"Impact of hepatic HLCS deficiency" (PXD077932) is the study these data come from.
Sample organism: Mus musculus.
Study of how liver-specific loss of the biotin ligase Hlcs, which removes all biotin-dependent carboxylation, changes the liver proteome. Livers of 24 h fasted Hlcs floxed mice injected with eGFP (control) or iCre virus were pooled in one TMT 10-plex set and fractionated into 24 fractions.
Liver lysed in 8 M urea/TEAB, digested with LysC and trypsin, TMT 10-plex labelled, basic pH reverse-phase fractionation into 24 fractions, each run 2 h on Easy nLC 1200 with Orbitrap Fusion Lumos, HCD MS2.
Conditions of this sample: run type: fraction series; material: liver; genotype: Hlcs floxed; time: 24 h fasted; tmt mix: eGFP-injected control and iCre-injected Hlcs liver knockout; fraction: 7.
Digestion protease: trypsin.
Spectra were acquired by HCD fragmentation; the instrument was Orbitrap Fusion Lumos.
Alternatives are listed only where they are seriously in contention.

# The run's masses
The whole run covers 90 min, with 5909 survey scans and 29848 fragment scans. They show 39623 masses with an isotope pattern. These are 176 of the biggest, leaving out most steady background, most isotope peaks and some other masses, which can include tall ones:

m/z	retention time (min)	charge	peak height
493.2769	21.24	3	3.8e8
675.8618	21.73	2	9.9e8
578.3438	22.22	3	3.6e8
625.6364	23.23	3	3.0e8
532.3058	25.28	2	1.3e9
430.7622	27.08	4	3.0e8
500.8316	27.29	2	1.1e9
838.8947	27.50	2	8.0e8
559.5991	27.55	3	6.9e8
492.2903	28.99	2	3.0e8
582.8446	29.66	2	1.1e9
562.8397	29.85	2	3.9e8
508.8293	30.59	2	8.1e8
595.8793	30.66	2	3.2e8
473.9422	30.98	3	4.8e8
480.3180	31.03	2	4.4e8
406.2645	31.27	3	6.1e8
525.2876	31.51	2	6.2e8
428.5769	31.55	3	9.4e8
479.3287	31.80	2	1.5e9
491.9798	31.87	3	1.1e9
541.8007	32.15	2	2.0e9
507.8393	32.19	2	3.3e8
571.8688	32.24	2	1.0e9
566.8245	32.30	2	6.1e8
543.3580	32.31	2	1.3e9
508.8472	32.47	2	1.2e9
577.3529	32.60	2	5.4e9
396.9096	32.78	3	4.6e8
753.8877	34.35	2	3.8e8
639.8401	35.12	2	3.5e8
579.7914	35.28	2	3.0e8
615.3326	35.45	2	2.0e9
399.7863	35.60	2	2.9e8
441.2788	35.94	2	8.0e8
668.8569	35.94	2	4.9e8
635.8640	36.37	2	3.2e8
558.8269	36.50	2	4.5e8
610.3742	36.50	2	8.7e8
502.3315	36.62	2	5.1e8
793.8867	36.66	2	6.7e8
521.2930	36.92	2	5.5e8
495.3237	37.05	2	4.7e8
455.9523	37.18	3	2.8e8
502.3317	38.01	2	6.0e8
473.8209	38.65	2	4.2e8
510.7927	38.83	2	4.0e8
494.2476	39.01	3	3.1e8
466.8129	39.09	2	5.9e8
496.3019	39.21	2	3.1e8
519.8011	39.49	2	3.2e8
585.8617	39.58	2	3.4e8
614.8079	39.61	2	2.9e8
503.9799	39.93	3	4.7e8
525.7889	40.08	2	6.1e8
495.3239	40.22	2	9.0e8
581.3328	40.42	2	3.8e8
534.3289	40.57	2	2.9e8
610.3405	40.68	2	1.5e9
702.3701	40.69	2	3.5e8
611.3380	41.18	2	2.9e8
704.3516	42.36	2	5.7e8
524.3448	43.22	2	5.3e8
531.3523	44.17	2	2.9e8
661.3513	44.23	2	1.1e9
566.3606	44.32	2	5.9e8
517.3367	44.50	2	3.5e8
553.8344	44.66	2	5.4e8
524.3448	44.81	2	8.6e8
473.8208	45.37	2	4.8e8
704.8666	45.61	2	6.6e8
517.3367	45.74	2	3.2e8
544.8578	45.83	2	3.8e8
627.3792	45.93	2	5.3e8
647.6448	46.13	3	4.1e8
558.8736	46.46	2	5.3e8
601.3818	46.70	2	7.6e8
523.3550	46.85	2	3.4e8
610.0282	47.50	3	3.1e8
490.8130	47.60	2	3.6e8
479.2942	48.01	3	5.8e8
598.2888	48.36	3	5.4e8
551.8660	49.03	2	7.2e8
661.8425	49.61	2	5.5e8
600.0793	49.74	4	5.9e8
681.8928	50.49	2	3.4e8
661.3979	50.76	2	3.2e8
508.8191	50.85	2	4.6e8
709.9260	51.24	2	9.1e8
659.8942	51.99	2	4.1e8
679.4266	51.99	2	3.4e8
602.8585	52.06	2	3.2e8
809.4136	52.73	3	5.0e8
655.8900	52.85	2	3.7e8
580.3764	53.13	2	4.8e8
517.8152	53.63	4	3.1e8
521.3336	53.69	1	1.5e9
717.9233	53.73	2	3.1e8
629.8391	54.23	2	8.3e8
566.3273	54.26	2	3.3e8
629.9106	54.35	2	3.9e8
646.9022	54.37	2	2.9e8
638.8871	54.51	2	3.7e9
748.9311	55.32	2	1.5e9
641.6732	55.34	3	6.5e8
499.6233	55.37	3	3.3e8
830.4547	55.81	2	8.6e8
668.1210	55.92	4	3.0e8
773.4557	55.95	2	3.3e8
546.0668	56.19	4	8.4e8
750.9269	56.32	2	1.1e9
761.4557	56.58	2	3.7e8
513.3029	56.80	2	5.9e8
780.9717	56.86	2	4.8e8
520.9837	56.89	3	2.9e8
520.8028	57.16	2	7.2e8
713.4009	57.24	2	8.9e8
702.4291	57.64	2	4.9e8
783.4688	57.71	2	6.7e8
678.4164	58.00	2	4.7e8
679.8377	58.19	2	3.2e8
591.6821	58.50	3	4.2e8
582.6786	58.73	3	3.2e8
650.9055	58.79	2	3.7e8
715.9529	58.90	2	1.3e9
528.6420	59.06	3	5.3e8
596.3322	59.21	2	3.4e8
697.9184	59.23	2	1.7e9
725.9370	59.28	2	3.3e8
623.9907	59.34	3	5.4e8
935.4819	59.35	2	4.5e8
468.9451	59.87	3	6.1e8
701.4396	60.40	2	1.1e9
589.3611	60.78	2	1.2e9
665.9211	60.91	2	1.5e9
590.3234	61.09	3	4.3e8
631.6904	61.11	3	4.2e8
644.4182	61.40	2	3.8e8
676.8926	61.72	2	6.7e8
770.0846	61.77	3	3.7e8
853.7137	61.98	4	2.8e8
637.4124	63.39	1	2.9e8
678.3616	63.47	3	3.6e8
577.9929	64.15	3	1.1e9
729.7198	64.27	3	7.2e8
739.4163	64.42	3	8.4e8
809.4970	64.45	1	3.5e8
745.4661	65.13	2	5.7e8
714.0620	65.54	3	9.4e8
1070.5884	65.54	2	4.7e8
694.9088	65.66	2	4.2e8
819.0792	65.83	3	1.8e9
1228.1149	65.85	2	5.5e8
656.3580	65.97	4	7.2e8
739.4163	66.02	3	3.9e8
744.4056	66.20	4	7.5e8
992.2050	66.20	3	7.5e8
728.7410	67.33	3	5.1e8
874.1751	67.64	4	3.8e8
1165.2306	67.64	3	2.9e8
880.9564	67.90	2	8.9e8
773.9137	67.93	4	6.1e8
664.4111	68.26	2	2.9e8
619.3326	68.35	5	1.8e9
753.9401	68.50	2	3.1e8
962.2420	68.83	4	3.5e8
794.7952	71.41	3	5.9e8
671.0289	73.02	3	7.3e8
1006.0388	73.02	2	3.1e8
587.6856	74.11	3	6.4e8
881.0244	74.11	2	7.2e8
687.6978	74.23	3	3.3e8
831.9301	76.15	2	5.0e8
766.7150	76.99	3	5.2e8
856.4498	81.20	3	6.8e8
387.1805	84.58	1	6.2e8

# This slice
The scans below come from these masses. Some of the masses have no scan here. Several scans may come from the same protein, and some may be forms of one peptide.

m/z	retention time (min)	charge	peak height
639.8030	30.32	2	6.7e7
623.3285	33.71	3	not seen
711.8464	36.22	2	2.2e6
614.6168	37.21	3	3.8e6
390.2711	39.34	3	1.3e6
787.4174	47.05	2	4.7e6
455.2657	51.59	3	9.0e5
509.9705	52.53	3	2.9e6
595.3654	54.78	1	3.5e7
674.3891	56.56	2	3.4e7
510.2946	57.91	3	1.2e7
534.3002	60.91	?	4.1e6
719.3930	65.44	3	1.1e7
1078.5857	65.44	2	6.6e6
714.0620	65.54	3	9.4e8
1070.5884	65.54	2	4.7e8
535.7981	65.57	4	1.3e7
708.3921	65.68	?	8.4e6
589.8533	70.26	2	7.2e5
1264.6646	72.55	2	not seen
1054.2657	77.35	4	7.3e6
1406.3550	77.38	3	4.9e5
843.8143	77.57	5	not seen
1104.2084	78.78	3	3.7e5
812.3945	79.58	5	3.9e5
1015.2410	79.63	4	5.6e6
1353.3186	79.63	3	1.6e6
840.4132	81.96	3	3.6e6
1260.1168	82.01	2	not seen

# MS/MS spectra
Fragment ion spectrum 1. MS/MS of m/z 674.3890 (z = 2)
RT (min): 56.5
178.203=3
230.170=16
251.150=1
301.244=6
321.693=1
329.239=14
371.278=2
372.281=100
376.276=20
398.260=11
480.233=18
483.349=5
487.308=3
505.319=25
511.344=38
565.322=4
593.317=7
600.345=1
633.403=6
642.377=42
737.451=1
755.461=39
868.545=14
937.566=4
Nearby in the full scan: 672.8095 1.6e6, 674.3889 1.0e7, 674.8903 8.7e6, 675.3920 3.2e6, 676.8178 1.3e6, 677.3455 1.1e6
Candidates:
1. [+229.1629]-VC[+47.9847]LLHEK[+229.1629] (prob. 90%)
Source protein: Albumin (Alb, P07724)
Ion assignments: 376.28 -> y1 +K[+229.1629] | 505.32 -> y2 +E | 642.38 -> y3 +H | 755.46 -> y4 +L | 868.55 -> y5 +L | 329.24 -> b1 +[+229.1629]-V | 480.23 -> b2 +C[+47.9847] | 593.32 -> b3 +L | 487.31 -> y2-H2O | 737.45 -> y4-H2O | 301.24 -> a1 | 565.32 -> a3 | 251.15 -> internal-LH | 230.17 -> intact tag

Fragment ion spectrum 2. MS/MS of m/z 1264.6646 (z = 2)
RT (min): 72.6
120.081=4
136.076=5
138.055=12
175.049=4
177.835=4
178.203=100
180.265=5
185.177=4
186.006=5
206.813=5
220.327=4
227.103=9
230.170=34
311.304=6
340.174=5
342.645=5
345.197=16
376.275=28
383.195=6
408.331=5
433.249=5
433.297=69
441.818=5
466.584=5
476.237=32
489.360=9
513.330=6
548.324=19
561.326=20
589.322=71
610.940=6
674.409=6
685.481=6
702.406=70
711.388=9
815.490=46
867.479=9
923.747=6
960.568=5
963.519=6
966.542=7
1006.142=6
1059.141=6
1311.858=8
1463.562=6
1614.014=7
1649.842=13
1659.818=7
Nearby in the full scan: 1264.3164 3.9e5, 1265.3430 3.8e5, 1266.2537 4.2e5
Candidates:
1. [+229.1629]-DMIILPEM[+15.9949]VGSMVGVYN[+0.9840]GK[+229.1629] (prob. 70%)
2. [+229.1629]-DMIILPEMVGSM[+15.9949]VGVYN[+0.9840]GK[+229.1629] (prob. 30%)
The doubt is over which residue is modified.
Source protein: Small ribosomal subunit protein uS19 (Rps15, P62843)
Ion assignments for the leading candidate: 376.28 -> y1 +K[+229.1629] | 433.30 -> y2 +G | 548.32 -> y3 +N[+0.9840] | 711.39 -> y4 +Y | 867.48 -> y6 +GV | 966.54 -> y7 +V | 345.20 -> b1 +[+229.1629]-D | 476.24 -> b2 +M | 589.32 -> b3 +I | 702.41 -> b4 +I | 815.49 -> b5 +L | 1649.84 -> y14-CH4SO | 561.33 -> a3 | 674.41 -> a4 | 227.10 -> internal-PE | 136.08 -> imm. Y | 230.17 -> intact tag

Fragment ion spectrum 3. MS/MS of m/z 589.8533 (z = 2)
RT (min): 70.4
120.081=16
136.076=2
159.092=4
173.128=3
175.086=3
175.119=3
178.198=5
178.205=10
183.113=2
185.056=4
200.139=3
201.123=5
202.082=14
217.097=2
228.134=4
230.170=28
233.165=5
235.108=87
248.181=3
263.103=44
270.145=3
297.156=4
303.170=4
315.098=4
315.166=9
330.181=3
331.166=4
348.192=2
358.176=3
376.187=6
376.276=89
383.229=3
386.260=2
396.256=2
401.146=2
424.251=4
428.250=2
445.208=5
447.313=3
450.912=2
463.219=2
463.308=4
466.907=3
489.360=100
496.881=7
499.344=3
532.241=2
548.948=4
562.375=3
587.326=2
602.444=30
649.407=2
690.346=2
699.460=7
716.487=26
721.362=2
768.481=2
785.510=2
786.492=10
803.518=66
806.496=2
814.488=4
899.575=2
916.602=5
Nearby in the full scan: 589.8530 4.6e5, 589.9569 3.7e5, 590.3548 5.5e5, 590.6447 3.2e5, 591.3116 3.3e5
Candidates:
1. DFISNLLK[+229.1629] (prob. 99%)
Source protein: Myosin light chain kinase, smooth muscle (Mylk, Q6PDN3)
Ion assignments: 376.28 -> y1 +K[+229.1629] | 489.36 -> y2 +L | 602.44 -> y3 +L | 716.49 -> y4 +N | 803.52 -> y5 +S | 916.60 -> y6 +I | 263.10 -> b2 +DF | 376.19 -> b3 +I | 463.22 -> b4 +S | 690.35 -> b6 +NL | 699.46 -> y4-NH3 | 785.51 -> y5-H2O | 786.49 -> y5-NH3 | 899.58 -> y6-NH3 | 358.18 -> b3-H2O | 445.21 -> b4-H2O | 235.11 -> a2 | 348.19 -> a3 | 173.13 -> internal-IS-CO | 183.11 -> internal-IS-H2O | 200.14 -> internal-NL-CO | 201.12 -> internal-IS | 202.08 -> internal-SN | 228.13 -> internal-NL | 297.16 -> internal-ISN-H2O | 315.17 -> internal-ISN | 428.25 -> internal-ISNL | 120.08 -> imm. F | 230.17 -> intact tag

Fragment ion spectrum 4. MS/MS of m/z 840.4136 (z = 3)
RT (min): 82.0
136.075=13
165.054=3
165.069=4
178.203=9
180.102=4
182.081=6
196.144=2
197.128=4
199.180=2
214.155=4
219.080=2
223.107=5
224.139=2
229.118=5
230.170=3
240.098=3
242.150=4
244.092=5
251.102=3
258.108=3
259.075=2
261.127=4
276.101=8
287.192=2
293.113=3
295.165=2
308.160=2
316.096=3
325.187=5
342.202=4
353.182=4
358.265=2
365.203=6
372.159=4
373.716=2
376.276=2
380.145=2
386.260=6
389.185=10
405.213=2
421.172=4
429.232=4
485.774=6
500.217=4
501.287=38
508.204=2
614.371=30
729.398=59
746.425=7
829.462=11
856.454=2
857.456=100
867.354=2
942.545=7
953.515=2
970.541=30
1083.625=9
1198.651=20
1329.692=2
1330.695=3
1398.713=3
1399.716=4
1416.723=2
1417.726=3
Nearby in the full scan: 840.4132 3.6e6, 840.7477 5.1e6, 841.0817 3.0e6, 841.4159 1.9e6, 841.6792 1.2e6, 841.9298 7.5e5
Candidates:
1. [+229.1629]-GVDLDQLLDMSYEQLM[+15.9949]QLY (prob. 99%)
Source protein: Small ribosomal subunit protein uS19 (Rps15, P62843)
Ion assignments: 182.08 -> y1 +Y | 295.17 -> y2 +L | 287.19 -> b1 +[+229.1629]-G | 386.26 -> b2 +V | 501.29 -> b3 +D | 614.37 -> b4 +L | 729.40 -> b5 +D | 857.46 -> b6 +Q | 970.54 -> b7 +L | 1083.63 -> b8 +L | 1198.65 -> b9 +D | 1329.69 -> b10 +M | 1416.72 -> b11 +S | 405.21 -> y3-H2O | 953.52 -> b7-NH3 | 1398.71 -> b11-H2O | 358.27 -> a2 | 829.46 -> a6 | 942.55 -> a7 | 214.16 -> internal-QL-CO | 219.08 -> internal-MS | 223.11 -> internal-SY-CO | 229.12 -> internal-DL | 240.10 -> internal-EQ-H2O | 242.15 -> internal-QL | 244.09 -> internal-DQ | 251.10 -> internal-SY | 258.11 -> internal-EQ | 261.13 -> internal-LM[+15.9949] | 276.10 -> internal-M[+15.9949]Q | 293.11 -> internal-YE | 342.20 -> internal-LLD | 380.15 -> internal-SYE | 389.19 -> internal-QLM[+15.9949] | 421.17 -> internal-YEQ | 508.20 -> internal-SYEQ | 136.08 -> imm. Y | 230.17 -> intact tag | 1330.70 -> b10 M+1 | 1399.72 -> b11-H2O M+1 | 1417.73 -> b11 M+1

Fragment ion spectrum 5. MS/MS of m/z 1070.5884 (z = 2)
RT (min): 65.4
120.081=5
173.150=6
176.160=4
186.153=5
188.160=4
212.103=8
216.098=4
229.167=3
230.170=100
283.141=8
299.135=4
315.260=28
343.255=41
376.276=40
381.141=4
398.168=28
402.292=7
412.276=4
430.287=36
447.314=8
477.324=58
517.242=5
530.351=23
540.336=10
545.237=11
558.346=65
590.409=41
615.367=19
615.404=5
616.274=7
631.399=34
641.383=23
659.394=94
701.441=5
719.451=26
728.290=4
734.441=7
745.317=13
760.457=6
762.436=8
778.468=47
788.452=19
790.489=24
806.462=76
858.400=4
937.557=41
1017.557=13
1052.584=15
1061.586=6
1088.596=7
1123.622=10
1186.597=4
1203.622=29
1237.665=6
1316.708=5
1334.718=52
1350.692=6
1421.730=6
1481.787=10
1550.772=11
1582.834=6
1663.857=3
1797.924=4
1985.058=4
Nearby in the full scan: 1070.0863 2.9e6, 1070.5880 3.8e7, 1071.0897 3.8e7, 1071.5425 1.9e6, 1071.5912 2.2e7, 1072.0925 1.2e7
Candidates:
1. [+229.1629]-LSQTFPNADFAEITK[+229.1629] (prob. 99%)
Source protein: Albumin (Alb, P07724)
Ion assignments: 376.28 -> y1 +K[+229.1629] | 477.32 -> y2 +T | 590.41 -> y3 +I | 719.45 -> y4 +E | 790.49 -> y5 +A | 937.56 -> y6 +F | 1052.58 -> y7 +D | 1123.62 -> y8 +A | 1237.67 -> y9 +N | 1334.72 -> y10 +P | 1481.79 -> y11 +F | 1582.83 -> y12 +T | 1797.92 -> y14 +SQ | 343.26 -> b1 +[+229.1629]-L | 430.29 -> b2 +S | 558.35 -> b3 +Q | 659.39 -> b4 +T | 806.46 -> b5 +F | 1017.56 -> b7 +PN | 1088.60 -> b8 +A | 1203.62 -> b9 +D | 1350.69 -> b10 +F | 1421.73 -> b11 +A | 1550.77 -> b12 +E | 1663.86 -> b13 +I | 701.44 -> y4-H2O | 1316.71 -> y10-H2O | 412.28 -> b2-H2O | 540.34 -> b3-H2O | 641.38 -> b4-H2O | 788.45 -> b5-H2O | 1186.60 -> b9-NH3 | 315.26 -> a1 | 402.29 -> a2 | 530.35 -> a3 | 631.40 -> a4 | 778.47 -> a5 | 1061.59 -> parent-H2O++ | 212.10 -> internal-PN | 216.10 -> internal-SQ | 283.14 -> internal-PNA | 398.17 -> internal-PNAD | 545.24 -> internal-PNADF | 616.27 -> internal-PNADFA | 120.08 -> imm. F | 230.17 -> intact tag

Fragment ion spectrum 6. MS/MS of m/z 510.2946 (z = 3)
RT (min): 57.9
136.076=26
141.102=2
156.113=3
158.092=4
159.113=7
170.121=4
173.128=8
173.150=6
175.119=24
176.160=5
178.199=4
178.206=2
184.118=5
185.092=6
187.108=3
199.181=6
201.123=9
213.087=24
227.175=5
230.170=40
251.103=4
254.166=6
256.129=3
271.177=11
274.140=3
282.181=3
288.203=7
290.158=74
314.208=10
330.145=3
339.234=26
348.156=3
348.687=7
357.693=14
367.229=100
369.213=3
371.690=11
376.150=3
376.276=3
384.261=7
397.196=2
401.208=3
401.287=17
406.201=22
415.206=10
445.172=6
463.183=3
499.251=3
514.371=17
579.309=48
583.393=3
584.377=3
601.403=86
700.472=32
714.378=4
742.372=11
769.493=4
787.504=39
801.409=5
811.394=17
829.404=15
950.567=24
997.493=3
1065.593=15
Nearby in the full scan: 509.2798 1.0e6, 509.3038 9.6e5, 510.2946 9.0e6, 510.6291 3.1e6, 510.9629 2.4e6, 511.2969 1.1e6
Candidates:
1. [+229.1629]-HPDYSVSLLLR (prob. 99%)
Source protein: Albumin (Alb, P07724)
Ion assignments: 175.12 -> y1 +R | 288.20 -> y2 +L | 401.29 -> y3 +L | 514.37 -> y4 +L | 601.40 -> y5 +S | 700.47 -> y6 +V | 787.50 -> y7 +S | 950.57 -> y8 +Y | 1065.59 -> y9 +D | 367.23 -> b1 +[+229.1629]-H | 184.12 -> b1++ | 579.31 -> b3 +PD | 290.16 -> b3++ | 742.37 -> b4 +Y | 371.69 -> b4++ | 829.40 -> b5 +S | 415.21 -> b5++ | 158.09 -> y1-NH3 | 271.18 -> y2-NH3 | 384.26 -> y3-NH3 | 583.39 -> y5-H2O | 584.38 -> y5-NH3 | 769.49 -> y7-H2O | 811.39 -> b5-H2O | 406.20 -> b5-H2O++ | 997.49 -> b7-H2O | 499.25 -> b7-H2O++ | 339.23 -> a1 | 714.38 -> a4 | 801.41 -> a5 | 159.11 -> internal-SV-CO | 173.13 -> internal-SL-CO | 185.09 -> internal-PD-CO | 187.11 -> internal-SV | 199.18 -> internal-LL-CO | 201.12 -> internal-SL | 213.09 -> internal-PD | 227.18 -> internal-LL | 251.10 -> internal-YS | 256.13 -> internal-SVS-H2O | 274.14 -> internal-SVS | 314.21 -> internal-SLL | 376.15 -> internal-PDY | 463.18 -> internal-PDYS | 136.08 -> imm. Y | 230.17 -> intact tag

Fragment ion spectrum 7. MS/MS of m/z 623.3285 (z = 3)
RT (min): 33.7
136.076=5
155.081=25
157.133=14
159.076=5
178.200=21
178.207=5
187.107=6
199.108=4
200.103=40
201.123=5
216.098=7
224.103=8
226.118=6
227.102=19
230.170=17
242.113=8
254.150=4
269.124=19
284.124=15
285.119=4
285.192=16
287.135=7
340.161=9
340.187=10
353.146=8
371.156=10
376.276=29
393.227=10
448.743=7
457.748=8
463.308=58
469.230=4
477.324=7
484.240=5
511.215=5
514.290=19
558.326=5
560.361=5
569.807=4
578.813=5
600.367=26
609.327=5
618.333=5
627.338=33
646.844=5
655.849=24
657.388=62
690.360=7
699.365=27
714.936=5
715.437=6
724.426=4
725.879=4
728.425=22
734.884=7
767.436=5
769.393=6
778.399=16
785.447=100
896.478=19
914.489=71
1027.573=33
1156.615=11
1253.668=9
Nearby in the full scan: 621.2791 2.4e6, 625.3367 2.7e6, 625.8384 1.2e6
Candidates:
1. AGAISASGPELEGAGHSK[+229.1629] (prob. 99%)
Source protein: AHNAK nucleoprotein (Ahnak, E9Q616)
Ion assignments: 376.28 -> y1 +K[+229.1629] | 463.31 -> y2 +S | 600.37 -> y3 +H | 657.39 -> y4 +G | 728.43 -> y5 +A | 785.45 -> y6 +G | 393.23 -> y6++ | 914.49 -> y7 +E | 457.75 -> y7++ | 1027.57 -> y8 +L | 514.29 -> y8++ | 1156.62 -> y9 +E | 578.81 -> y9++ | 1253.67 -> y10 +P | 627.34 -> y10++ | 655.85 -> y11++ +G | 699.37 -> y12++ +S | 734.88 -> y13++ +A | 778.40 -> y14++ +S | 200.10 -> b3 +AGA | 767.44 -> y6-H2O | 896.48 -> y7-H2O | 448.74 -> y7-H2O++ | 569.81 -> y9-H2O++ | 618.33 -> y10-H2O++ | 646.84 -> y11-H2O++ | 690.36 -> y12-H2O++ | 725.88 -> y13-H2O++ | 769.39 -> y14-H2O++ | 155.08 -> internal-GP | 159.08 -> internal-SA | 199.11 -> internal-PE-CO | 201.12 -> internal-IS | 216.10 -> internal-ASG | 224.10 -> internal-SGP-H2O | 227.10 -> internal-PE | 242.11 -> internal-SGP | 284.12 -> internal-GPE | 340.19 -> internal-PEL | 371.16 -> internal-SGPE | 469.23 -> internal-PELE | 230.17 -> intact tag

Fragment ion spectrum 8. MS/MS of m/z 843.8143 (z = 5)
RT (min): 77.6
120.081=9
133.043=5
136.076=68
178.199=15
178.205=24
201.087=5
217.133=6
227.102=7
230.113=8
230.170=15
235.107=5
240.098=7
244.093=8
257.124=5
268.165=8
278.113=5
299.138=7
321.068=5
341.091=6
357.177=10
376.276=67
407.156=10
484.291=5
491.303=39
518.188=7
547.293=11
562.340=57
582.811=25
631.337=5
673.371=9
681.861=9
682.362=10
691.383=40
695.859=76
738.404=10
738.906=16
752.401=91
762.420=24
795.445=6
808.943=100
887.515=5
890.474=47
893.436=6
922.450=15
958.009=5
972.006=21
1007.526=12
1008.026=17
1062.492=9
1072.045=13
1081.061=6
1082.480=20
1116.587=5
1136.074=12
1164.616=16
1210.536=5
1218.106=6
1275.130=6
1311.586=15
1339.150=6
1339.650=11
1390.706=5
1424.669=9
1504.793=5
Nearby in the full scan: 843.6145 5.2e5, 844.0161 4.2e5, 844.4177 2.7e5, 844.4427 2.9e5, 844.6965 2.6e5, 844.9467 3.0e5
Candidates:
1. [+229.1629]-RHPYFYAPELLYYAEQYNEILTQC[+57.0215]C[+57.0215]AEADK[+229.1629] as its M+1 isotope (prob. 98%)
Source protein: Albumin (Alb, P07724)
Ion assignments: 376.28 -> y1 +K[+229.1629] | 491.30 -> y2 +D | 562.34 -> y3 +A | 691.38 -> y4 +E | 762.42 -> y5 +A | 922.45 -> y6 +C[+57.0215] | 1082.48 -> y7 +C[+57.0215] | 1210.54 -> y8 +Q | 1311.59 -> y9 +T | 1424.67 -> y10 +L | 547.29 -> b6++ | 1164.62 -> b7 +A | 582.81 -> b7++ | 631.34 -> b8++ +P | 1390.71 -> b9 +E | 695.86 -> b9++ | 752.40 -> b10++ +L | 808.94 -> b11++ +L | 890.47 -> b12++ +Y | 972.01 -> b13++ +Y | 1007.53 -> b14++ +A | 1072.05 -> b15++ +E | 1136.07 -> b16++ +Q | 1339.15 -> b19++ +YNE | 673.37 -> y4-H2O | 201.09 -> internal-AE | 227.10 -> internal-PE | 230.11 -> internal-TQ | 235.11 -> internal-YA | 244.09 -> internal-NE | 278.11 -> internal-YN | 321.07 -> internal-C[+57.0215]C[+57.0215] | 357.18 -> internal-NEI | 407.16 -> internal-YNE | 120.08 -> imm. F | 133.04 -> imm. C(cam) | 136.08 -> imm. Y | 230.17 -> intact tag | 1008.03 -> b14++ M+1 | 1339.65 -> b19++ M+1

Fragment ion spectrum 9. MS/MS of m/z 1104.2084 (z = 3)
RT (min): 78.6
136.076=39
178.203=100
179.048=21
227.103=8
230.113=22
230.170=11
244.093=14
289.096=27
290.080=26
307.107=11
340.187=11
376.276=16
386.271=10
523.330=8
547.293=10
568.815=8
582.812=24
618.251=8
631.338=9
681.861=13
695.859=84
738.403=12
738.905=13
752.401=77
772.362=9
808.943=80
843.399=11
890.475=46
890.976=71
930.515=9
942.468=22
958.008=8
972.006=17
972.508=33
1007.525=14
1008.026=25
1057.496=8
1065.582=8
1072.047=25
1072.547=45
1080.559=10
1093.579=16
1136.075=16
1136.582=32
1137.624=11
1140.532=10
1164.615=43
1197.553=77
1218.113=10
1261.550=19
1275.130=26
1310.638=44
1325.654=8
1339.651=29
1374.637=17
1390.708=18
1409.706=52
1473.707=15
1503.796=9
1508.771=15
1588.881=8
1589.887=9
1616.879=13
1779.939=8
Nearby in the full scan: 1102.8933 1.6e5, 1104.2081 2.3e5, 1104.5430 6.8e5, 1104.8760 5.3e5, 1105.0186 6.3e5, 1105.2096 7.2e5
Candidates:
1. [+229.1629]-RHPYFYAPELLYYAEQYNEILTQC[+57.0215] (prob. 99%)
Source protein: Albumin (Alb, P07724)
Ion assignments: 179.05 -> y1 +C[+57.0215] | 307.11 -> y2 +Q | 386.27 -> b1 +[+229.1629]-R | 523.33 -> b2 +H | 930.52 -> b5 +PYF | 1093.58 -> b6 +Y | 547.29 -> b6++ | 1164.62 -> b7 +A | 582.81 -> b7++ | 631.34 -> b8++ +P | 1390.71 -> b9 +E | 695.86 -> b9++ | 1503.80 -> b10 +L | 752.40 -> b10++ | 1616.88 -> b11 +L | 808.94 -> b11++ | 1779.94 -> b12 +Y | 890.48 -> b12++ | 972.01 -> b13++ +Y | 1007.53 -> b14++ +A | 1072.05 -> b15++ +E | 1136.08 -> b16++ +Q | 289.10 -> y2-H2O | 290.08 -> y2-NH3 | 1065.58 -> a6 | 1588.88 -> a11 | 227.10 -> internal-PE | 230.11 -> internal-TQ | 244.09 -> internal-NE | 340.19 -> internal-PEL | 136.08 -> imm. Y | 230.17 -> intact tag | 890.98 -> b12++ M+1 | 972.51 -> b13++ M+1 | 1008.03 -> b14++ M+1 | 1072.55 -> b15++ M+1 | 1136.58 -> b16++ M+1 | 1589.89 -> a11 M+1

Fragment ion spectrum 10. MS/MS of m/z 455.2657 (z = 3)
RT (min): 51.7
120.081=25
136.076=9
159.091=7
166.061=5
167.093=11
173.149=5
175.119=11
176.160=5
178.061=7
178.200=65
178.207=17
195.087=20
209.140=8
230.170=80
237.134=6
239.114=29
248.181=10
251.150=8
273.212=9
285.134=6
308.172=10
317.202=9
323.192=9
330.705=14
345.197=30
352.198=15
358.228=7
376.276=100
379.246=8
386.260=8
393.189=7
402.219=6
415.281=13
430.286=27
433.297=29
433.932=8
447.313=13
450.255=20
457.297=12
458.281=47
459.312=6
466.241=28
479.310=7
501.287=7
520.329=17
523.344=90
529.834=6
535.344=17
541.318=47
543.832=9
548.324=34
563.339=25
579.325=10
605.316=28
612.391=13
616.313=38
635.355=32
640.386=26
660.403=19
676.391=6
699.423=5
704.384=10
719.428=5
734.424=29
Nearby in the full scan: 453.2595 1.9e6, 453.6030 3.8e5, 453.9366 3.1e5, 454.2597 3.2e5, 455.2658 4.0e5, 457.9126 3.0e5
Candidates:
1. [+229.1629]-DIM[+15.9949]VHFK[+229.1629] (prob. 80%)
Source protein: Cullin-4A (Cul4a, Q3TCH7), if the peptide is right
Ion assignments: 376.28 -> y1 +K[+229.1629] | 523.34 -> y2 +F | 660.40 -> y3 +H | 330.71 -> y3++ | 345.20 -> b1 +[+229.1629]-D | 458.28 -> b2 +I | 605.32 -> b3 +M[+15.9949] | 704.38 -> b4 +V | 541.32 -> b3-CH4SO | 640.39 -> b4-CH4SO | 317.20 -> a1 | 430.29 -> a2 | 676.39 -> a4 | 433.93 -> parent-CH4SO+++ | 120.08 -> imm. F | 230.17 -> intact tag

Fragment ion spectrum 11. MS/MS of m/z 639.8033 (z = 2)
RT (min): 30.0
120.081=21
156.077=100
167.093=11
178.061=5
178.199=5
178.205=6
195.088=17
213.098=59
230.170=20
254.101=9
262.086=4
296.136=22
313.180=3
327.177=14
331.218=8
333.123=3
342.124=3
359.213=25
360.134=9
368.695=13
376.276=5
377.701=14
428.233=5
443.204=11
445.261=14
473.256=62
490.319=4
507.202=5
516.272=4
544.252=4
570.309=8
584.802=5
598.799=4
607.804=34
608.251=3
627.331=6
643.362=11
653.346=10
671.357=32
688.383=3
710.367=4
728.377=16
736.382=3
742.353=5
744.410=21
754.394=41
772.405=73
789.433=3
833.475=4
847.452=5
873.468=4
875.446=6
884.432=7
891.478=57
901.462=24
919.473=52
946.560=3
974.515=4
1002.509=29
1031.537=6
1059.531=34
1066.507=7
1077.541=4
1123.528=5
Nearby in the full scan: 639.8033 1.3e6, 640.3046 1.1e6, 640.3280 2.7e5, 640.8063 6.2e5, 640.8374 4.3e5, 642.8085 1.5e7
Candidates:
1. [+229.1629]-ENPTTFM[+15.9949]GH (prob. 99%)
Source protein: Albumin (Alb, P07724)
Ion assignments: 156.08 -> y1 +H | 213.10 -> y2 +G | 360.13 -> y3 +M[+15.9949] | 507.20 -> y4 +F | 608.25 -> y5 +T | 359.21 -> b1 +[+229.1629]-E | 473.26 -> b2 +N | 570.31 -> b3 +P | 671.36 -> b4 +T | 772.41 -> b5 +T | 919.47 -> b6 +F | 1066.51 -> b7 +M[+15.9949] | 1123.53 -> b8 +G | 195.09 -> y2-H2O | 296.14 -> y3-CH4SO | 342.12 -> y3-H2O | 443.20 -> y4-CH4SO | 544.25 -> y5-CH4SO | 742.35 -> y7-CH4SO | 653.35 -> b4-H2O | 754.39 -> b5-H2O | 901.46 -> b6-H2O | 1002.51 -> b7-CH4SO | 1059.53 -> b8-CH4SO | 331.22 -> a1 | 445.26 -> a2 | 643.36 -> a4 | 744.41 -> a5 | 891.48 -> a6 | 607.80 -> parent-CH4SO++ | 120.08 -> imm. F | 230.17 -> intact tag

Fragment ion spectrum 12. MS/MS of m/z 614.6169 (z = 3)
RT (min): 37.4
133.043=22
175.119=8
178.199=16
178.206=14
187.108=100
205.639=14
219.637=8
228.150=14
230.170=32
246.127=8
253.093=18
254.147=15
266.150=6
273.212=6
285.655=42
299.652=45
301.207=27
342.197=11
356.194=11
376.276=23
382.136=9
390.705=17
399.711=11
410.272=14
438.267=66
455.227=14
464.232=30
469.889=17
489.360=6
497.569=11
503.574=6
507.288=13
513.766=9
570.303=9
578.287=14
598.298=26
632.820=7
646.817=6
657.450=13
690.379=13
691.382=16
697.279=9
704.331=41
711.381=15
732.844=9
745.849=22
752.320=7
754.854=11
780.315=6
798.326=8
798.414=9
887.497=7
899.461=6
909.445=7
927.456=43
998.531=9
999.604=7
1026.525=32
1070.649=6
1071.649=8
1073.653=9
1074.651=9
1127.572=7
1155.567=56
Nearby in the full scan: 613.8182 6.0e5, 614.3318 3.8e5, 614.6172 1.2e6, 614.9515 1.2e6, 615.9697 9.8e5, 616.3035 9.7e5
Candidates:
1. [+229.1629]-AHC[+57.0215]LSEVEHDTM[+15.9949]PA (prob. 99%)
Source protein: Albumin (Alb, P07724)
Ion assignments: 187.11 -> y2 +PA | 301.21 -> b1 +[+229.1629]-A | 438.27 -> b2 +H | 219.64 -> b2++ | 598.30 -> b3 +C[+57.0215] | 299.65 -> b3++ | 711.38 -> b4 +L | 356.19 -> b4++ | 798.41 -> b5 +S | 399.71 -> b5++ | 927.46 -> b6 +E | 464.23 -> b6++ | 1026.53 -> b7 +V | 513.77 -> b7++ | 1155.57 -> b8 +E | 578.29 -> b8++ | 646.82 -> b9++ +H | 704.33 -> b10++ +D | 754.85 -> b11++ +T | 752.32 -> y7-CH4SO | 390.71 -> b5-H2O++ | 909.45 -> b6-H2O | 455.23 -> b6-H2O++ | 745.85 -> b11-H2O++ | 273.21 -> a1 | 410.27 -> a2 | 570.30 -> a3 | 899.46 -> a6 | 998.53 -> a7 | 1127.57 -> a8 | 253.09 -> internal-HD | 382.14 -> internal-EHD | 133.04 -> imm. C(cam) | 230.17 -> intact tag

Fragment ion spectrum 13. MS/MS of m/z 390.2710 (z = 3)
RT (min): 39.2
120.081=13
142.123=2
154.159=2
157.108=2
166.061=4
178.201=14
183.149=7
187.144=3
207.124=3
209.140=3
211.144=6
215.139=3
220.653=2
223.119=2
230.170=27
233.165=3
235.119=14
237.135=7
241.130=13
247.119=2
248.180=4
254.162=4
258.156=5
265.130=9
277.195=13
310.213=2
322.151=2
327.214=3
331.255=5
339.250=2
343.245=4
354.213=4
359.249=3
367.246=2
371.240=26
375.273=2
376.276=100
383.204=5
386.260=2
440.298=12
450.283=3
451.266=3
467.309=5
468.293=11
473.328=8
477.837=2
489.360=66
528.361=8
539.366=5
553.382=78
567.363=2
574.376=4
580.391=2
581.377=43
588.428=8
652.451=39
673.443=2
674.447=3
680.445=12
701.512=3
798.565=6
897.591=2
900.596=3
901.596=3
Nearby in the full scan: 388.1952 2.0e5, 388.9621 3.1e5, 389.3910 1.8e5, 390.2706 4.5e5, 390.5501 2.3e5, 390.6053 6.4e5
Candidates:
1. LTRPLVLK[+229.1629] (prob. 99%)
Source protein: Copine-3 (Cpne3, Q8BT60)
Ion assignments: 376.28 -> y1 +K[+229.1629] | 489.36 -> y2 +L | 588.43 -> y3 +V | 701.51 -> y4 +L | 798.57 -> y5 +P | 477.84 -> y6++ +R | 528.36 -> y7++ +T | 215.14 -> b2 +LT | 371.24 -> b3 +R | 468.29 -> b4 +P | 581.38 -> b5 +L | 680.45 -> b6 +V | 359.25 -> y1-NH3 | 354.21 -> b3-NH3 | 450.28 -> b4-H2O | 451.27 -> b4-NH3 | 187.14 -> a2 | 343.25 -> a3 | 440.30 -> a4 | 553.38 -> a5 | 652.45 -> a6 | 183.15 -> internal-PL-CO | 211.14 -> internal-PL | 254.16 -> internal-RP | 258.16 -> internal-TR | 310.21 -> internal-PLV | 367.25 -> internal-RPL | 230.17 -> intact tag

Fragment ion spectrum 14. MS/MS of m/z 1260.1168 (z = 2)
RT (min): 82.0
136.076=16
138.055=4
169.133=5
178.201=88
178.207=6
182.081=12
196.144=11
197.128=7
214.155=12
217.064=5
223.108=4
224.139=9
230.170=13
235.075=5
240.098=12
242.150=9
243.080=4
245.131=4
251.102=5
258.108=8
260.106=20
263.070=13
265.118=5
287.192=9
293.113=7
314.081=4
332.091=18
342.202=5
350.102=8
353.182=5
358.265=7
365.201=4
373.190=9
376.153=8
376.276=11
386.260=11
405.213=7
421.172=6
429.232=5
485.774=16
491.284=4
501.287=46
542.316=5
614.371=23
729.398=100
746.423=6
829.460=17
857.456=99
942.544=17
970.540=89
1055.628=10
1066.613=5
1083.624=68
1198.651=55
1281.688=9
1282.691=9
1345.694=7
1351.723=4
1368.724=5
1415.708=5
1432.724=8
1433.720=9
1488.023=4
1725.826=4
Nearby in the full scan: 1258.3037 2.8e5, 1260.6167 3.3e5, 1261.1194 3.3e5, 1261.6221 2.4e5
The same neutral mass as scan 4, at another charge and at about the same time. A modification may sit on another residue here, which would move the fragments between the two sites. Shared peaks include scan 4's b3, b4, b5, b6, b7, b8, b9 and y1.
Candidates:
1. [+229.1629]-GVDLDQLLDM[+15.9949]SYEQLMQLY (prob. 98%)
Source protein: Small ribosomal subunit protein uS19 (Rps15, P62843)
Ion assignments: 182.08 -> y1 +Y | 287.19 -> b1 +[+229.1629]-G | 386.26 -> b2 +V | 501.29 -> b3 +D | 614.37 -> b4 +L | 729.40 -> b5 +D | 857.46 -> b6 +Q | 970.54 -> b7 +L | 1083.62 -> b8 +L | 1198.65 -> b9 +D | 1345.69 -> b10 +M[+15.9949] | 1432.72 -> b11 +S | 405.21 -> y3-H2O | 1281.69 -> b10-CH4SO | 1368.72 -> b11-CH4SO | 358.27 -> a2 | 829.46 -> a6 | 942.54 -> a7 | 1055.63 -> a8 | 214.16 -> internal-QL-CO | 217.06 -> internal-M[+15.9949]S-H2O | 223.11 -> internal-SY-CO | 235.08 -> internal-M[+15.9949]S | 240.10 -> internal-EQ-H2O | 242.15 -> internal-QL | 245.13 -> internal-LM | 251.10 -> internal-SY | 258.11 -> internal-EQ | 260.11 -> internal-MQ | 263.07 -> internal-DM[+15.9949] | 265.12 -> internal-YE-CO | 293.11 -> internal-YE | 332.09 -> internal-DM[+15.9949]S-H2O | 342.20 -> internal-LLD | 350.10 -> internal-DM[+15.9949]S | 373.19 -> internal-QLM | 376.15 -> internal-LDM[+15.9949] | 421.17 -> internal-YEQ | 136.08 -> imm. Y | 230.17 -> intact tag | 1282.69 -> b10-CH4SO M+1 | 1433.72 -> b11 M+1

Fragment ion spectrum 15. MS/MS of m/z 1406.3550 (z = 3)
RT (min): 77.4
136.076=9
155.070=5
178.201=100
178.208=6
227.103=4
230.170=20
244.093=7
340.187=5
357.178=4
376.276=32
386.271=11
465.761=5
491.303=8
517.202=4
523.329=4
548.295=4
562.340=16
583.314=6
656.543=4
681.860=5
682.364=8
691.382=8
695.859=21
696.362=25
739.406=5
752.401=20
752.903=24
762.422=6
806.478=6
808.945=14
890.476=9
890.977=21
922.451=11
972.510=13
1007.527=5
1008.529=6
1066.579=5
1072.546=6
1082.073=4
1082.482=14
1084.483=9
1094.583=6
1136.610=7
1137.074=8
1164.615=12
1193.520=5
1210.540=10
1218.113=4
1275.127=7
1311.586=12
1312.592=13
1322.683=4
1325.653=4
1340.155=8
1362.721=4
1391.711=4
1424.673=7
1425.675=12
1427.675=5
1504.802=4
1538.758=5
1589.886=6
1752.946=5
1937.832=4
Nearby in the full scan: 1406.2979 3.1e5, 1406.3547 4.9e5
Candidates:
1. [+229.1629]-RHPYFYAPELLYYAEQYNEILTQC[+57.0215]C[+57.0215]AEADK[+229.1629] as its M+3 isotope (prob. 85%)
2. [+229.1629]-RHPYFYAPELLYYAEQYN[+0.9840]EILTQC[+57.0215]C[+57.0215]AEADK[+229.1629] as its M+2 isotope (prob. 5%)
A deamidated peptide is hard to tell from a heavier isotope of the unmodified one.
Source protein: Albumin (Alb, P07724)
Ion assignments for the leading candidate: 376.28 -> y1 +K[+229.1629] | 491.30 -> y2 +D | 562.34 -> y3 +A | 691.38 -> y4 +E | 762.42 -> y5 +A | 922.45 -> y6 +C[+57.0215] | 1082.48 -> y7 +C[+57.0215] | 1210.54 -> y8 +Q | 1311.59 -> y9 +T | 1424.67 -> y10 +L | 386.27 -> b1 +[+229.1629]-R | 523.33 -> b2 +H | 465.76 -> b5++ +PYF | 1164.62 -> b7 +YA | 695.86 -> b9++ +PE | 752.40 -> b10++ +L | 808.95 -> b11++ +L | 890.48 -> b12++ +Y | 1007.53 -> b14++ +YA | 1193.52 -> y8-NH3 | 340.19 -> internal-PEL | 357.18 -> internal-NEI | 136.08 -> imm. Y | 230.17 -> intact tag | 696.36 -> b9++ M+1 | 752.90 -> b10++ M+1 | 890.98 -> b12++ M+1 | 1312.59 -> y9 M+1 | 1425.68 -> y10 M+1

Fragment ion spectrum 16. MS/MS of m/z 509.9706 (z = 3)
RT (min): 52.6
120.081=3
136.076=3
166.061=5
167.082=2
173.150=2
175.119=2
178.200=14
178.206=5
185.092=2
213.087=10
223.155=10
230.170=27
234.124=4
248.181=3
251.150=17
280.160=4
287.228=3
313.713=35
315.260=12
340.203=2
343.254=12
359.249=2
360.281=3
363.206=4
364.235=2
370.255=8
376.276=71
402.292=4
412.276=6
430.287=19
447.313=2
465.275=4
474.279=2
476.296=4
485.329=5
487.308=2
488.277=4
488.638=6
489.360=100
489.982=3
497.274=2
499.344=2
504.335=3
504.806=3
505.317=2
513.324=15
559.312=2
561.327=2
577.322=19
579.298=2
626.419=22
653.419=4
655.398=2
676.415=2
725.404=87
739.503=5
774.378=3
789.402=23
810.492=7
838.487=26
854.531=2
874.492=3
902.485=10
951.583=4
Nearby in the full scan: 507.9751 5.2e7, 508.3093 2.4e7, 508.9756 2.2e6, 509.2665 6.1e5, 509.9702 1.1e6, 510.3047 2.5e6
Candidates:
1. [+229.1629]-ISM[+15.9949]PDLHLK[+229.1629] (prob. 99%)
Source protein: AHNAK nucleoprotein (Ahnak, E9Q616)
Ion assignments: 376.28 -> y1 +K[+229.1629] | 489.36 -> y2 +L | 626.42 -> y3 +H | 313.71 -> y3++ | 739.50 -> y4 +L | 370.26 -> y4++ | 854.53 -> y5 +D | 951.58 -> y6 +P | 476.30 -> y6++ | 343.25 -> b1 +[+229.1629]-I | 430.29 -> b2 +S | 577.32 -> b3 +M[+15.9949] | 789.40 -> b5 +PD | 902.49 -> b6 +L | 359.25 -> y1-NH3 | 412.28 -> b2-H2O | 513.32 -> b3-CH4SO | 559.31 -> b3-H2O | 725.40 -> b5-CH4SO | 838.49 -> b6-CH4SO | 315.26 -> a1 | 402.29 -> a2 | 874.49 -> a6 | 488.64 -> parent-CH4SO+++ | 185.09 -> internal-PD-CO | 213.09 -> internal-PD | 223.16 -> internal-LH-CO | 251.15 -> internal-LH | 364.24 -> internal-LHL | 230.17 -> intact tag

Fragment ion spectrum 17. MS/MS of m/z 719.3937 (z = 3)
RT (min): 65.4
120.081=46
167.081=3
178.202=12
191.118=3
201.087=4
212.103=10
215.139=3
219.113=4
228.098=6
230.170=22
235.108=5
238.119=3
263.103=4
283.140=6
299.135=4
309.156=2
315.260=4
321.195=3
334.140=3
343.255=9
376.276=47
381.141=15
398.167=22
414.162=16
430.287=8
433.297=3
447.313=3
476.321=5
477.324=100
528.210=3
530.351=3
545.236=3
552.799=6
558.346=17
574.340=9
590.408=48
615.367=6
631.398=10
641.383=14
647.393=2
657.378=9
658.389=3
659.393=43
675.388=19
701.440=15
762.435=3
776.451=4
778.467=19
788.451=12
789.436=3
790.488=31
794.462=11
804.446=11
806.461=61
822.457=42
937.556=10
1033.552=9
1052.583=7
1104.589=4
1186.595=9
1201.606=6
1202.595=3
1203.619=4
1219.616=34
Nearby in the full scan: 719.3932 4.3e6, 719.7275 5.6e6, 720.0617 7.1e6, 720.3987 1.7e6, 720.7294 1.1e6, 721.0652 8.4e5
Relative to scan 5, the neutral mass is about 16.00 Da heavier. The peaks in common include scan 5's b4, b5, y1, y2, y3, y5, y6 and y7. Shifted by that mass: that scan's b7 to 1033.55, b8 to 1104.59, b9 to 1219.62.
Candidates:
1. [+229.1629]-LSQTFP[+15.9949]NADFAEITK[+229.1629] (prob. 70%)
Source protein: Albumin (Alb, P07724), if the peptide is right
Ion assignments: 376.28 -> y1 +K[+229.1629] | 477.32 -> y2 +T | 590.41 -> y3 +I | 790.49 -> y5 +AE | 937.56 -> y6 +F | 1052.58 -> y7 +D | 343.26 -> b1 +[+229.1629]-L | 430.29 -> b2 +S | 558.35 -> b3 +Q | 659.39 -> b4 +T | 806.46 -> b5 +F | 1033.55 -> b7 +P[+15.9949]N | 1104.59 -> b8 +A | 1219.62 -> b9 +D | 701.44 -> y4-H2O | 641.38 -> b4-H2O | 788.45 -> b5-H2O | 789.44 -> b5-NH3 | 1201.61 -> b9-H2O | 1202.60 -> b9-NH3 | 315.26 -> a1 | 530.35 -> a3 | 631.40 -> a4 | 778.47 -> a5 | 191.12 -> internal-FA-CO | 201.09 -> internal-AE | 215.14 -> internal-IT | 219.11 -> internal-FA | 228.10 -> internal-P[+15.9949]N | 235.11 -> internal-DF-CO | 263.10 -> internal-DF | 299.14 -> internal-P[+15.9949]NA | 334.14 -> internal-ADF | 414.16 -> internal-P[+15.9949]NAD | 120.08 -> imm. F | 230.17 -> intact tag

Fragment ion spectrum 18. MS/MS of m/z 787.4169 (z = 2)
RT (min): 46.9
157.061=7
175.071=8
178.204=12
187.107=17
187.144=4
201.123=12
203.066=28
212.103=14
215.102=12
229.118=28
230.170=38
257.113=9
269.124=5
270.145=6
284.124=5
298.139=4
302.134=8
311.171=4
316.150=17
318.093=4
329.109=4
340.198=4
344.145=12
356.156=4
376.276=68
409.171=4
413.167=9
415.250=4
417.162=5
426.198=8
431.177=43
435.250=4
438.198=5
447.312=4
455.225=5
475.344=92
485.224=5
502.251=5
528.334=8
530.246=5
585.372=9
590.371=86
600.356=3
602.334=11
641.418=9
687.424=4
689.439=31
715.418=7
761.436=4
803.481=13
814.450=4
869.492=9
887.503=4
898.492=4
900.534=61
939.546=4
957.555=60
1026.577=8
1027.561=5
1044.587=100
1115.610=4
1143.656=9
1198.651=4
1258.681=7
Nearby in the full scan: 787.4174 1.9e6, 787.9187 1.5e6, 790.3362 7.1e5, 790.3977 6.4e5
Candidates:
1. SDIDVSGPNVDVK[+229.1629] (prob. 99%)
Source protein: AHNAK nucleoprotein (Ahnak, E9Q616)
Ion assignments: 376.28 -> y1 +K[+229.1629] | 475.34 -> y2 +V | 590.37 -> y3 +D | 689.44 -> y4 +V | 803.48 -> y5 +N | 900.53 -> y6 +P | 957.56 -> y7 +G | 1044.59 -> y8 +S | 1143.66 -> y9 +V | 1258.68 -> y10 +D | 203.07 -> b2 +SD | 316.15 -> b3 +I | 431.18 -> b4 +D | 530.25 -> b5 +V | 939.55 -> y7-H2O | 1026.58 -> y8-H2O | 1027.56 -> y8-NH3 | 298.14 -> b3-H2O | 413.17 -> b4-H2O | 175.07 -> a2 | 502.25 -> a5 | 187.11 -> internal-VS | 201.12 -> internal-DI-CO | 212.10 -> internal-PN | 215.10 -> internal-DV | 229.12 -> internal-DI | 269.12 -> internal-GPN | 284.12 -> internal-DVS-H2O | 302.13 -> internal-DVS | 311.17 -> internal-PNV | 344.15 -> internal-DID | 356.16 -> internal-SGPN | 426.20 -> internal-PNVD | 230.17 -> intact tag

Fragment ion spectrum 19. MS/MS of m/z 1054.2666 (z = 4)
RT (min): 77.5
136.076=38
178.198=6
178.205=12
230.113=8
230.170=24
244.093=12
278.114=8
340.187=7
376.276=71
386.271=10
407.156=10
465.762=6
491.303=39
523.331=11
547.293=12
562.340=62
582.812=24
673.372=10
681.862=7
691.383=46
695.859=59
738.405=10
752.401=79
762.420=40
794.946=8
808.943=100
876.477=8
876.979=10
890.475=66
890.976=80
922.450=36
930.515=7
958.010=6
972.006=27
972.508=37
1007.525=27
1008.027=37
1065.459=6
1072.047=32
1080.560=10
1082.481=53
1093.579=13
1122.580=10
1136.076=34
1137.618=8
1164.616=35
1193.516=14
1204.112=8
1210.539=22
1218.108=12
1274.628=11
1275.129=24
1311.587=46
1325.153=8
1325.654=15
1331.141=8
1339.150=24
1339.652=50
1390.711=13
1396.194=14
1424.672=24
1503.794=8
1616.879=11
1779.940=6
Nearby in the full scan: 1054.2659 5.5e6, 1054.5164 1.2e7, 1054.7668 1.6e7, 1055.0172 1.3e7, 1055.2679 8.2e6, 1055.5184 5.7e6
Compared with scan 9, this peptide measures about 903.43 Da heavier. The peaks in common include that scan's b11, b11++, b12, b12++, b13++, b14++, b15++ and b16++. Moved by the same mass: scan 9's y1 to 1082.48 (y7 here), y2 to 1210.54 (y8 here).
Candidates:
1. [+229.1629]-RHPYFYAPELLYYAEQYNEILTQC[+57.0215]C[+57.0215]AEADK[+229.1629] (prob. 99%)
Source protein: Albumin (Alb, P07724)
Ion assignments: 376.28 -> y1 +K[+229.1629] | 491.30 -> y2 +D | 562.34 -> y3 +A | 691.38 -> y4 +E | 762.42 -> y5 +A | 922.45 -> y6 +C[+57.0215] | 1082.48 -> y7 +C[+57.0215] | 1210.54 -> y8 +Q | 1311.59 -> y9 +T | 1424.67 -> y10 +L | 386.27 -> b1 +[+229.1629]-R | 523.33 -> b2 +H | 930.52 -> b5 +PYF | 465.76 -> b5++ | 1093.58 -> b6 +Y | 547.29 -> b6++ | 1164.62 -> b7 +A | 582.81 -> b7++ | 1390.71 -> b9 +PE | 695.86 -> b9++ | 1503.79 -> b10 +L | 752.40 -> b10++ | 1616.88 -> b11 +L | 808.94 -> b11++ | 1779.94 -> b12 +Y | 890.48 -> b12++ | 972.01 -> b13++ +Y | 1007.53 -> b14++ +A | 1072.05 -> b15++ +E | 1136.08 -> b16++ +Q | 1274.63 -> b18++ +YN | 1339.15 -> b19++ +E | 673.37 -> y4-H2O | 1065.46 -> y7-NH3 | 1193.52 -> y8-NH3 | 230.11 -> internal-TQ | 244.09 -> internal-NE | 278.11 -> internal-YN | 340.19 -> internal-PEL | 407.16 -> internal-YNE | 136.08 -> imm. Y | 230.17 -> intact tag | 890.98 -> b12++ M+1 | 972.51 -> b13++ M+1 | 1008.03 -> b14++ M+1 | 1275.13 -> b18++ M+1 | 1339.65 -> b19++ M+1

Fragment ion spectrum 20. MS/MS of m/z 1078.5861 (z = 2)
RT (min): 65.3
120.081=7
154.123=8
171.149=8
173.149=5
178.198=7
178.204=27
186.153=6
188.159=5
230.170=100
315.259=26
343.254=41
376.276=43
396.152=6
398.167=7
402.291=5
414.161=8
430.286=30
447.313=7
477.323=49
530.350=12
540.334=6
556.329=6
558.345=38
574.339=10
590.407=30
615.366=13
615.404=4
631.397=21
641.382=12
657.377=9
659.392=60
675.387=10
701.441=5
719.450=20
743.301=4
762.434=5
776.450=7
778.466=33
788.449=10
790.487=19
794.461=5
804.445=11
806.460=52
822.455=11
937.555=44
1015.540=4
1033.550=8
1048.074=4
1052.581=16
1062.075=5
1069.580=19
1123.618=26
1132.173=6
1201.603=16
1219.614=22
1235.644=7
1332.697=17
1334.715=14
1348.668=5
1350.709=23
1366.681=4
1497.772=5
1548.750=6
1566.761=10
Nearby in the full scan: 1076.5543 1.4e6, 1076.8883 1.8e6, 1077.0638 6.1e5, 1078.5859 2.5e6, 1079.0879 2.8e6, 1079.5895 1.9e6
Compared with scan 5, this peptide measures about 16.00 Da heavier. Recurring here: that scan's y1, y2, y3, y4, y5, y6, y7 and y8. Shifted by that mass: that scan's b7 to 1033.55, b9 to 1219.61, b10 to 1366.68, b12 to 1566.76, y10 to 1350.71.
Candidates:
1. [+229.1629]-LSQTFP[+15.9949]NADFAEITK[+229.1629] (prob. 75%)
Source protein: Albumin (Alb, P07724), if the peptide is right
Ion assignments: 376.28 -> y1 +K[+229.1629] | 477.32 -> y2 +T | 590.41 -> y3 +I | 719.45 -> y4 +E | 790.49 -> y5 +A | 937.56 -> y6 +F | 1052.58 -> y7 +D | 1123.62 -> y8 +A | 1350.71 -> y10 +P[+15.9949]N | 1497.77 -> y11 +F | 343.25 -> b1 +[+229.1629]-L | 430.29 -> b2 +S | 558.35 -> b3 +Q | 659.39 -> b4 +T | 806.46 -> b5 +F | 1033.55 -> b7 +P[+15.9949]N | 1219.61 -> b9 +AD | 1366.68 -> b10 +F | 1566.76 -> b12 +AE | 701.44 -> y4-H2O | 1332.70 -> y10-H2O | 540.33 -> b3-H2O | 641.38 -> b4-H2O | 788.45 -> b5-H2O | 1015.54 -> b7-H2O | 1201.60 -> b9-H2O | 1348.67 -> b10-H2O | 1548.75 -> b12-H2O | 315.26 -> a1 | 402.29 -> a2 | 530.35 -> a3 | 631.40 -> a4 | 778.47 -> a5 | 1069.58 -> parent-H2O++ | 414.16 -> internal-P[+15.9949]NAD | 120.08 -> imm. F | 230.17 -> intact tag

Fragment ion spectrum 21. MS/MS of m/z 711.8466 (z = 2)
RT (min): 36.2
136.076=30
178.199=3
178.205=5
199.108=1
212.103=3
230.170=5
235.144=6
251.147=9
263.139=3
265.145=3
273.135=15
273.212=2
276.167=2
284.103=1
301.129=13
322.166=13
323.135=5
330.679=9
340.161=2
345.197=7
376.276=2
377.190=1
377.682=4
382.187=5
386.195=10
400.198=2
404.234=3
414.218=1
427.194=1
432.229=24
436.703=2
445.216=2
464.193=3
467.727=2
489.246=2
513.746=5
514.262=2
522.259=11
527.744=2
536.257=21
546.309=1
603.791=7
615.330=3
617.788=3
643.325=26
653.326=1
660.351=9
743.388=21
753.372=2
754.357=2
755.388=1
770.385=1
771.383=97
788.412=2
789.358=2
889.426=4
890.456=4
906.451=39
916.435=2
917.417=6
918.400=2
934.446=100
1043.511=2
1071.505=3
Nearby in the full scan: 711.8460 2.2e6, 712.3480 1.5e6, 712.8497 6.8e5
Candidates:
1. [+229.1629]-DSPNQYHYVA (prob. 99%)
Source protein: Cullin-4A (Cul4a, Q3TCH7)
Ion assignments: 489.25 -> y4 | 345.20 -> b1 +[+229.1629]-D | 432.23 -> b2 +S | 643.33 -> b4 +PN | 771.38 -> b5 +Q | 934.45 -> b6 +Y | 1071.51 -> b7 +H | 536.26 -> b7++ | 617.79 -> b8++ +Y | 414.22 -> b2-H2O | 753.37 -> b5-H2O | 754.36 -> b5-NH3 | 916.44 -> b6-H2O | 917.42 -> b6-NH3 | 527.74 -> b7-NH3++ | 404.23 -> a2 | 615.33 -> a4 | 743.39 -> a5 | 906.45 -> a6 | 1043.51 -> a7 | 212.10 -> internal-PN | 235.14 -> internal-YV-CO | 263.14 -> internal-YV | 273.14 -> internal-YH-CO | 301.13 -> internal-YH | 340.16 -> internal-PNQ | 400.20 -> internal-HYV | 427.19 -> internal-SPNQ | 464.19 -> internal-YHY | 136.08 -> imm. Y | 230.17 -> intact tag

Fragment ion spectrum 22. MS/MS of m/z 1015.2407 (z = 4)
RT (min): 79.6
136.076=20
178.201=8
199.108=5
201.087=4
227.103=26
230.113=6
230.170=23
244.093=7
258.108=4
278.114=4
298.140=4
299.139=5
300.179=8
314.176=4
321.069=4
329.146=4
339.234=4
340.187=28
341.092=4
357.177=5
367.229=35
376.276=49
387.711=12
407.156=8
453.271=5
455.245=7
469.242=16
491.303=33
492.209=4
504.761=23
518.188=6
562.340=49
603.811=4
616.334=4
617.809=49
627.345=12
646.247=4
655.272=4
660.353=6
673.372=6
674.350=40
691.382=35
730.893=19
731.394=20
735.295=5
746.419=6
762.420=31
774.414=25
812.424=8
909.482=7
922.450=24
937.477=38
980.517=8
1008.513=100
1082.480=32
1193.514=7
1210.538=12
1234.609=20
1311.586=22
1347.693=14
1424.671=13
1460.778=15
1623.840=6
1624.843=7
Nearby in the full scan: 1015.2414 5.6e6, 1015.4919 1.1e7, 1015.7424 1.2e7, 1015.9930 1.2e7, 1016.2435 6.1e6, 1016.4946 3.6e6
Compared with scan 19, this peptide measures about 156.10 Da lighter. Recurring here: that scan's y3, y4, y5, y6, y7, y8, y9 and y10. Shifted by that mass, divided by the ion's charge: that scan's b2 to 367.23 (b1 here), b5 to 774.41 (b4 here), b5++ to 387.71 (b4++ here), b6 to 937.48 (b5 here), b6++ to 469.24 (b5++ here).
Candidates:
1. [+229.1629]-HPYFYAPELLYYAEQYNEILTQC[+57.0215]C[+57.0215]AEADK[+229.1629] (prob. 99%)
Source protein: Albumin (Alb, P07724)
Ion assignments: 376.28 -> y1 +K[+229.1629] | 491.30 -> y2 +D | 562.34 -> y3 +A | 691.38 -> y4 +E | 762.42 -> y5 +A | 922.45 -> y6 +C[+57.0215] | 1082.48 -> y7 +C[+57.0215] | 1210.54 -> y8 +Q | 1311.59 -> y9 +T | 1424.67 -> y10 +L | 367.23 -> b1 +[+229.1629]-H | 627.35 -> b3 +PY | 314.18 -> b3++ | 774.41 -> b4 +F | 387.71 -> b4++ | 937.48 -> b5 +Y | 469.24 -> b5++ | 1008.51 -> b6 +A | 504.76 -> b6++ | 1234.61 -> b8 +PE | 617.81 -> b8++ | 1347.69 -> b9 +L | 674.35 -> b9++ | 1460.78 -> b10 +L | 730.89 -> b10++ | 1623.84 -> b11 +Y | 812.42 -> b11++ | 673.37 -> y4-H2O | 1193.51 -> y8-NH3 | 339.23 -> a1 | 746.42 -> a4 | 909.48 -> a5 | 980.52 -> a6 | 199.11 -> internal-PE-CO | 201.09 -> internal-AE | 227.10 -> internal-PE | 230.11 -> internal-TQ | 244.09 -> internal-NE | 258.11 -> internal-EQ | 278.11 -> internal-YN | 298.14 -> internal-APE | 321.07 -> internal-C[+57.0215]C[+57.0215] | 329.15 -> internal-AEQ | 340.19 -> internal-PEL | 357.18 -> internal-NEI | 407.16 -> internal-YNE | 453.27 -> internal-PELL | 492.21 -> internal-YAEQ | 616.33 -> internal-PELLY | 136.08 -> imm. Y | 230.17 -> intact tag | 731.39 -> b10++ M+1 | 1624.84 -> b11 M+1

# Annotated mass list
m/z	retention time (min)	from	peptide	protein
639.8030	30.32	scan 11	[+229.1629]-ENPTTFM[+15.9949]GH	Alb
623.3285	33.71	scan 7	AGAISASGPELEGAGHSK[+229.1629]	Ahnak
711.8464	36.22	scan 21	[+229.1629]-DSPNQYHYVA	Cul4a
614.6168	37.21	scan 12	[+229.1629]-AHC[+57.0215]LSEVEHDTM[+15.9949]PA	Alb
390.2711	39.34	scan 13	LTRPLVLK[+229.1629]	Cpne3
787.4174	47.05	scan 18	SDIDVSGPNVDVK[+229.1629]	Ahnak
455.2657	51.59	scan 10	[+229.1629]-DIM[+15.9949]VHFK[+229.1629] (uncertain)	Cul4a, if the peptide is right
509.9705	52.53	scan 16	[+229.1629]-ISM[+15.9949]PDLHLK[+229.1629]	Ahnak
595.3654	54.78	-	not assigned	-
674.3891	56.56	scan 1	[+229.1629]-VC[+47.9847]LLHEK[+229.1629]	Alb
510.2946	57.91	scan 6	[+229.1629]-HPDYSVSLLLR	Alb
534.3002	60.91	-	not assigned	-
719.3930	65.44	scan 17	[+229.1629]-LSQTFP[+15.9949]NADFAEITK[+229.1629] (uncertain)	Alb, if the peptide is right
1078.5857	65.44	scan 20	[+229.1629]-LSQTFP[+15.9949]NADFAEITK[+229.1629] (uncertain)	Alb, if the peptide is right
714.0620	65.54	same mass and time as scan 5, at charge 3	[+229.1629]-LSQTFPNADFAEITK[+229.1629]	Alb
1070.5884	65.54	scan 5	[+229.1629]-LSQTFPNADFAEITK[+229.1629]	Alb
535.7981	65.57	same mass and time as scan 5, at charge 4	[+229.1629]-LSQTFPNADFAEITK[+229.1629]	Alb
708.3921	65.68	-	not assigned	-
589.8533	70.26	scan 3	DFISNLLK[+229.1629]	Mylk
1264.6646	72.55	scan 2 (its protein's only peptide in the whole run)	[+229.1629]-DMIILPEM[+15.9949]VGSMVGVYN[+0.9840]GK[+229.1629] (site uncertain)	Rps15 (rests on one peptide)
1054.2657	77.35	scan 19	[+229.1629]-RHPYFYAPELLYYAEQYNEILTQC[+57.0215]C[+57.0215]AEADK[+229.1629]	Alb
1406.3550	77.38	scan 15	[+229.1629]-RHPYFYAPELLYYAEQYNEILTQC[+57.0215]C[+57.0215]AEADK[+229.1629] as its M+3 isotope	Alb
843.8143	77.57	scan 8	[+229.1629]-RHPYFYAPELLYYAEQYNEILTQC[+57.0215]C[+57.0215]AEADK[+229.1629] as its M+1 isotope	Alb
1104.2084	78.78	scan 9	[+229.1629]-RHPYFYAPELLYYAEQYNEILTQC[+57.0215]	Alb
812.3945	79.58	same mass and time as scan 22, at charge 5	[+229.1629]-HPYFYAPELLYYAEQYNEILTQC[+57.0215]C[+57.0215]AEADK[+229.1629]	Alb
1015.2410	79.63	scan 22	[+229.1629]-HPYFYAPELLYYAEQYNEILTQC[+57.0215]C[+57.0215]AEADK[+229.1629]	Alb
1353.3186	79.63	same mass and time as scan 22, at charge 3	[+229.1629]-HPYFYAPELLYYAEQYNEILTQC[+57.0215]C[+57.0215]AEADK[+229.1629]	Alb
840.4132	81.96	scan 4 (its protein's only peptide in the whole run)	[+229.1629]-GVDLDQLLDMSYEQLM[+15.9949]QLY	Rps15 (rests on one peptide)
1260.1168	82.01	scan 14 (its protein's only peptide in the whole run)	[+229.1629]-GVDLDQLLDM[+15.9949]SYEQLMQLY	Rps15 (rests on one peptide)

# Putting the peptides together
- Scans 1, 5, 6, 8, 9, 11, 12, 15, 19 and 22: 8 peptides of Albumin (Alb, P07724). These scans cover residues 153-161, 169-198, 243-257, 311-324, 362-372 and 484-490 of its 608 residues. Scans 17 and 20 may belong here too.
- Scans 2, 4 and 14: 2 peptides of Small ribosomal subunit protein uS19 (Rps15, P62843). These scans cover residues 19-37 and 82-100 of its 145 residues.
- Scans 7, 16 and 18: 3 peptides of AHNAK nucleoprotein (Ahnak, E9Q616). These scans cover residues 228-245, 903-915 and 1320-1328 of its 5656 residues.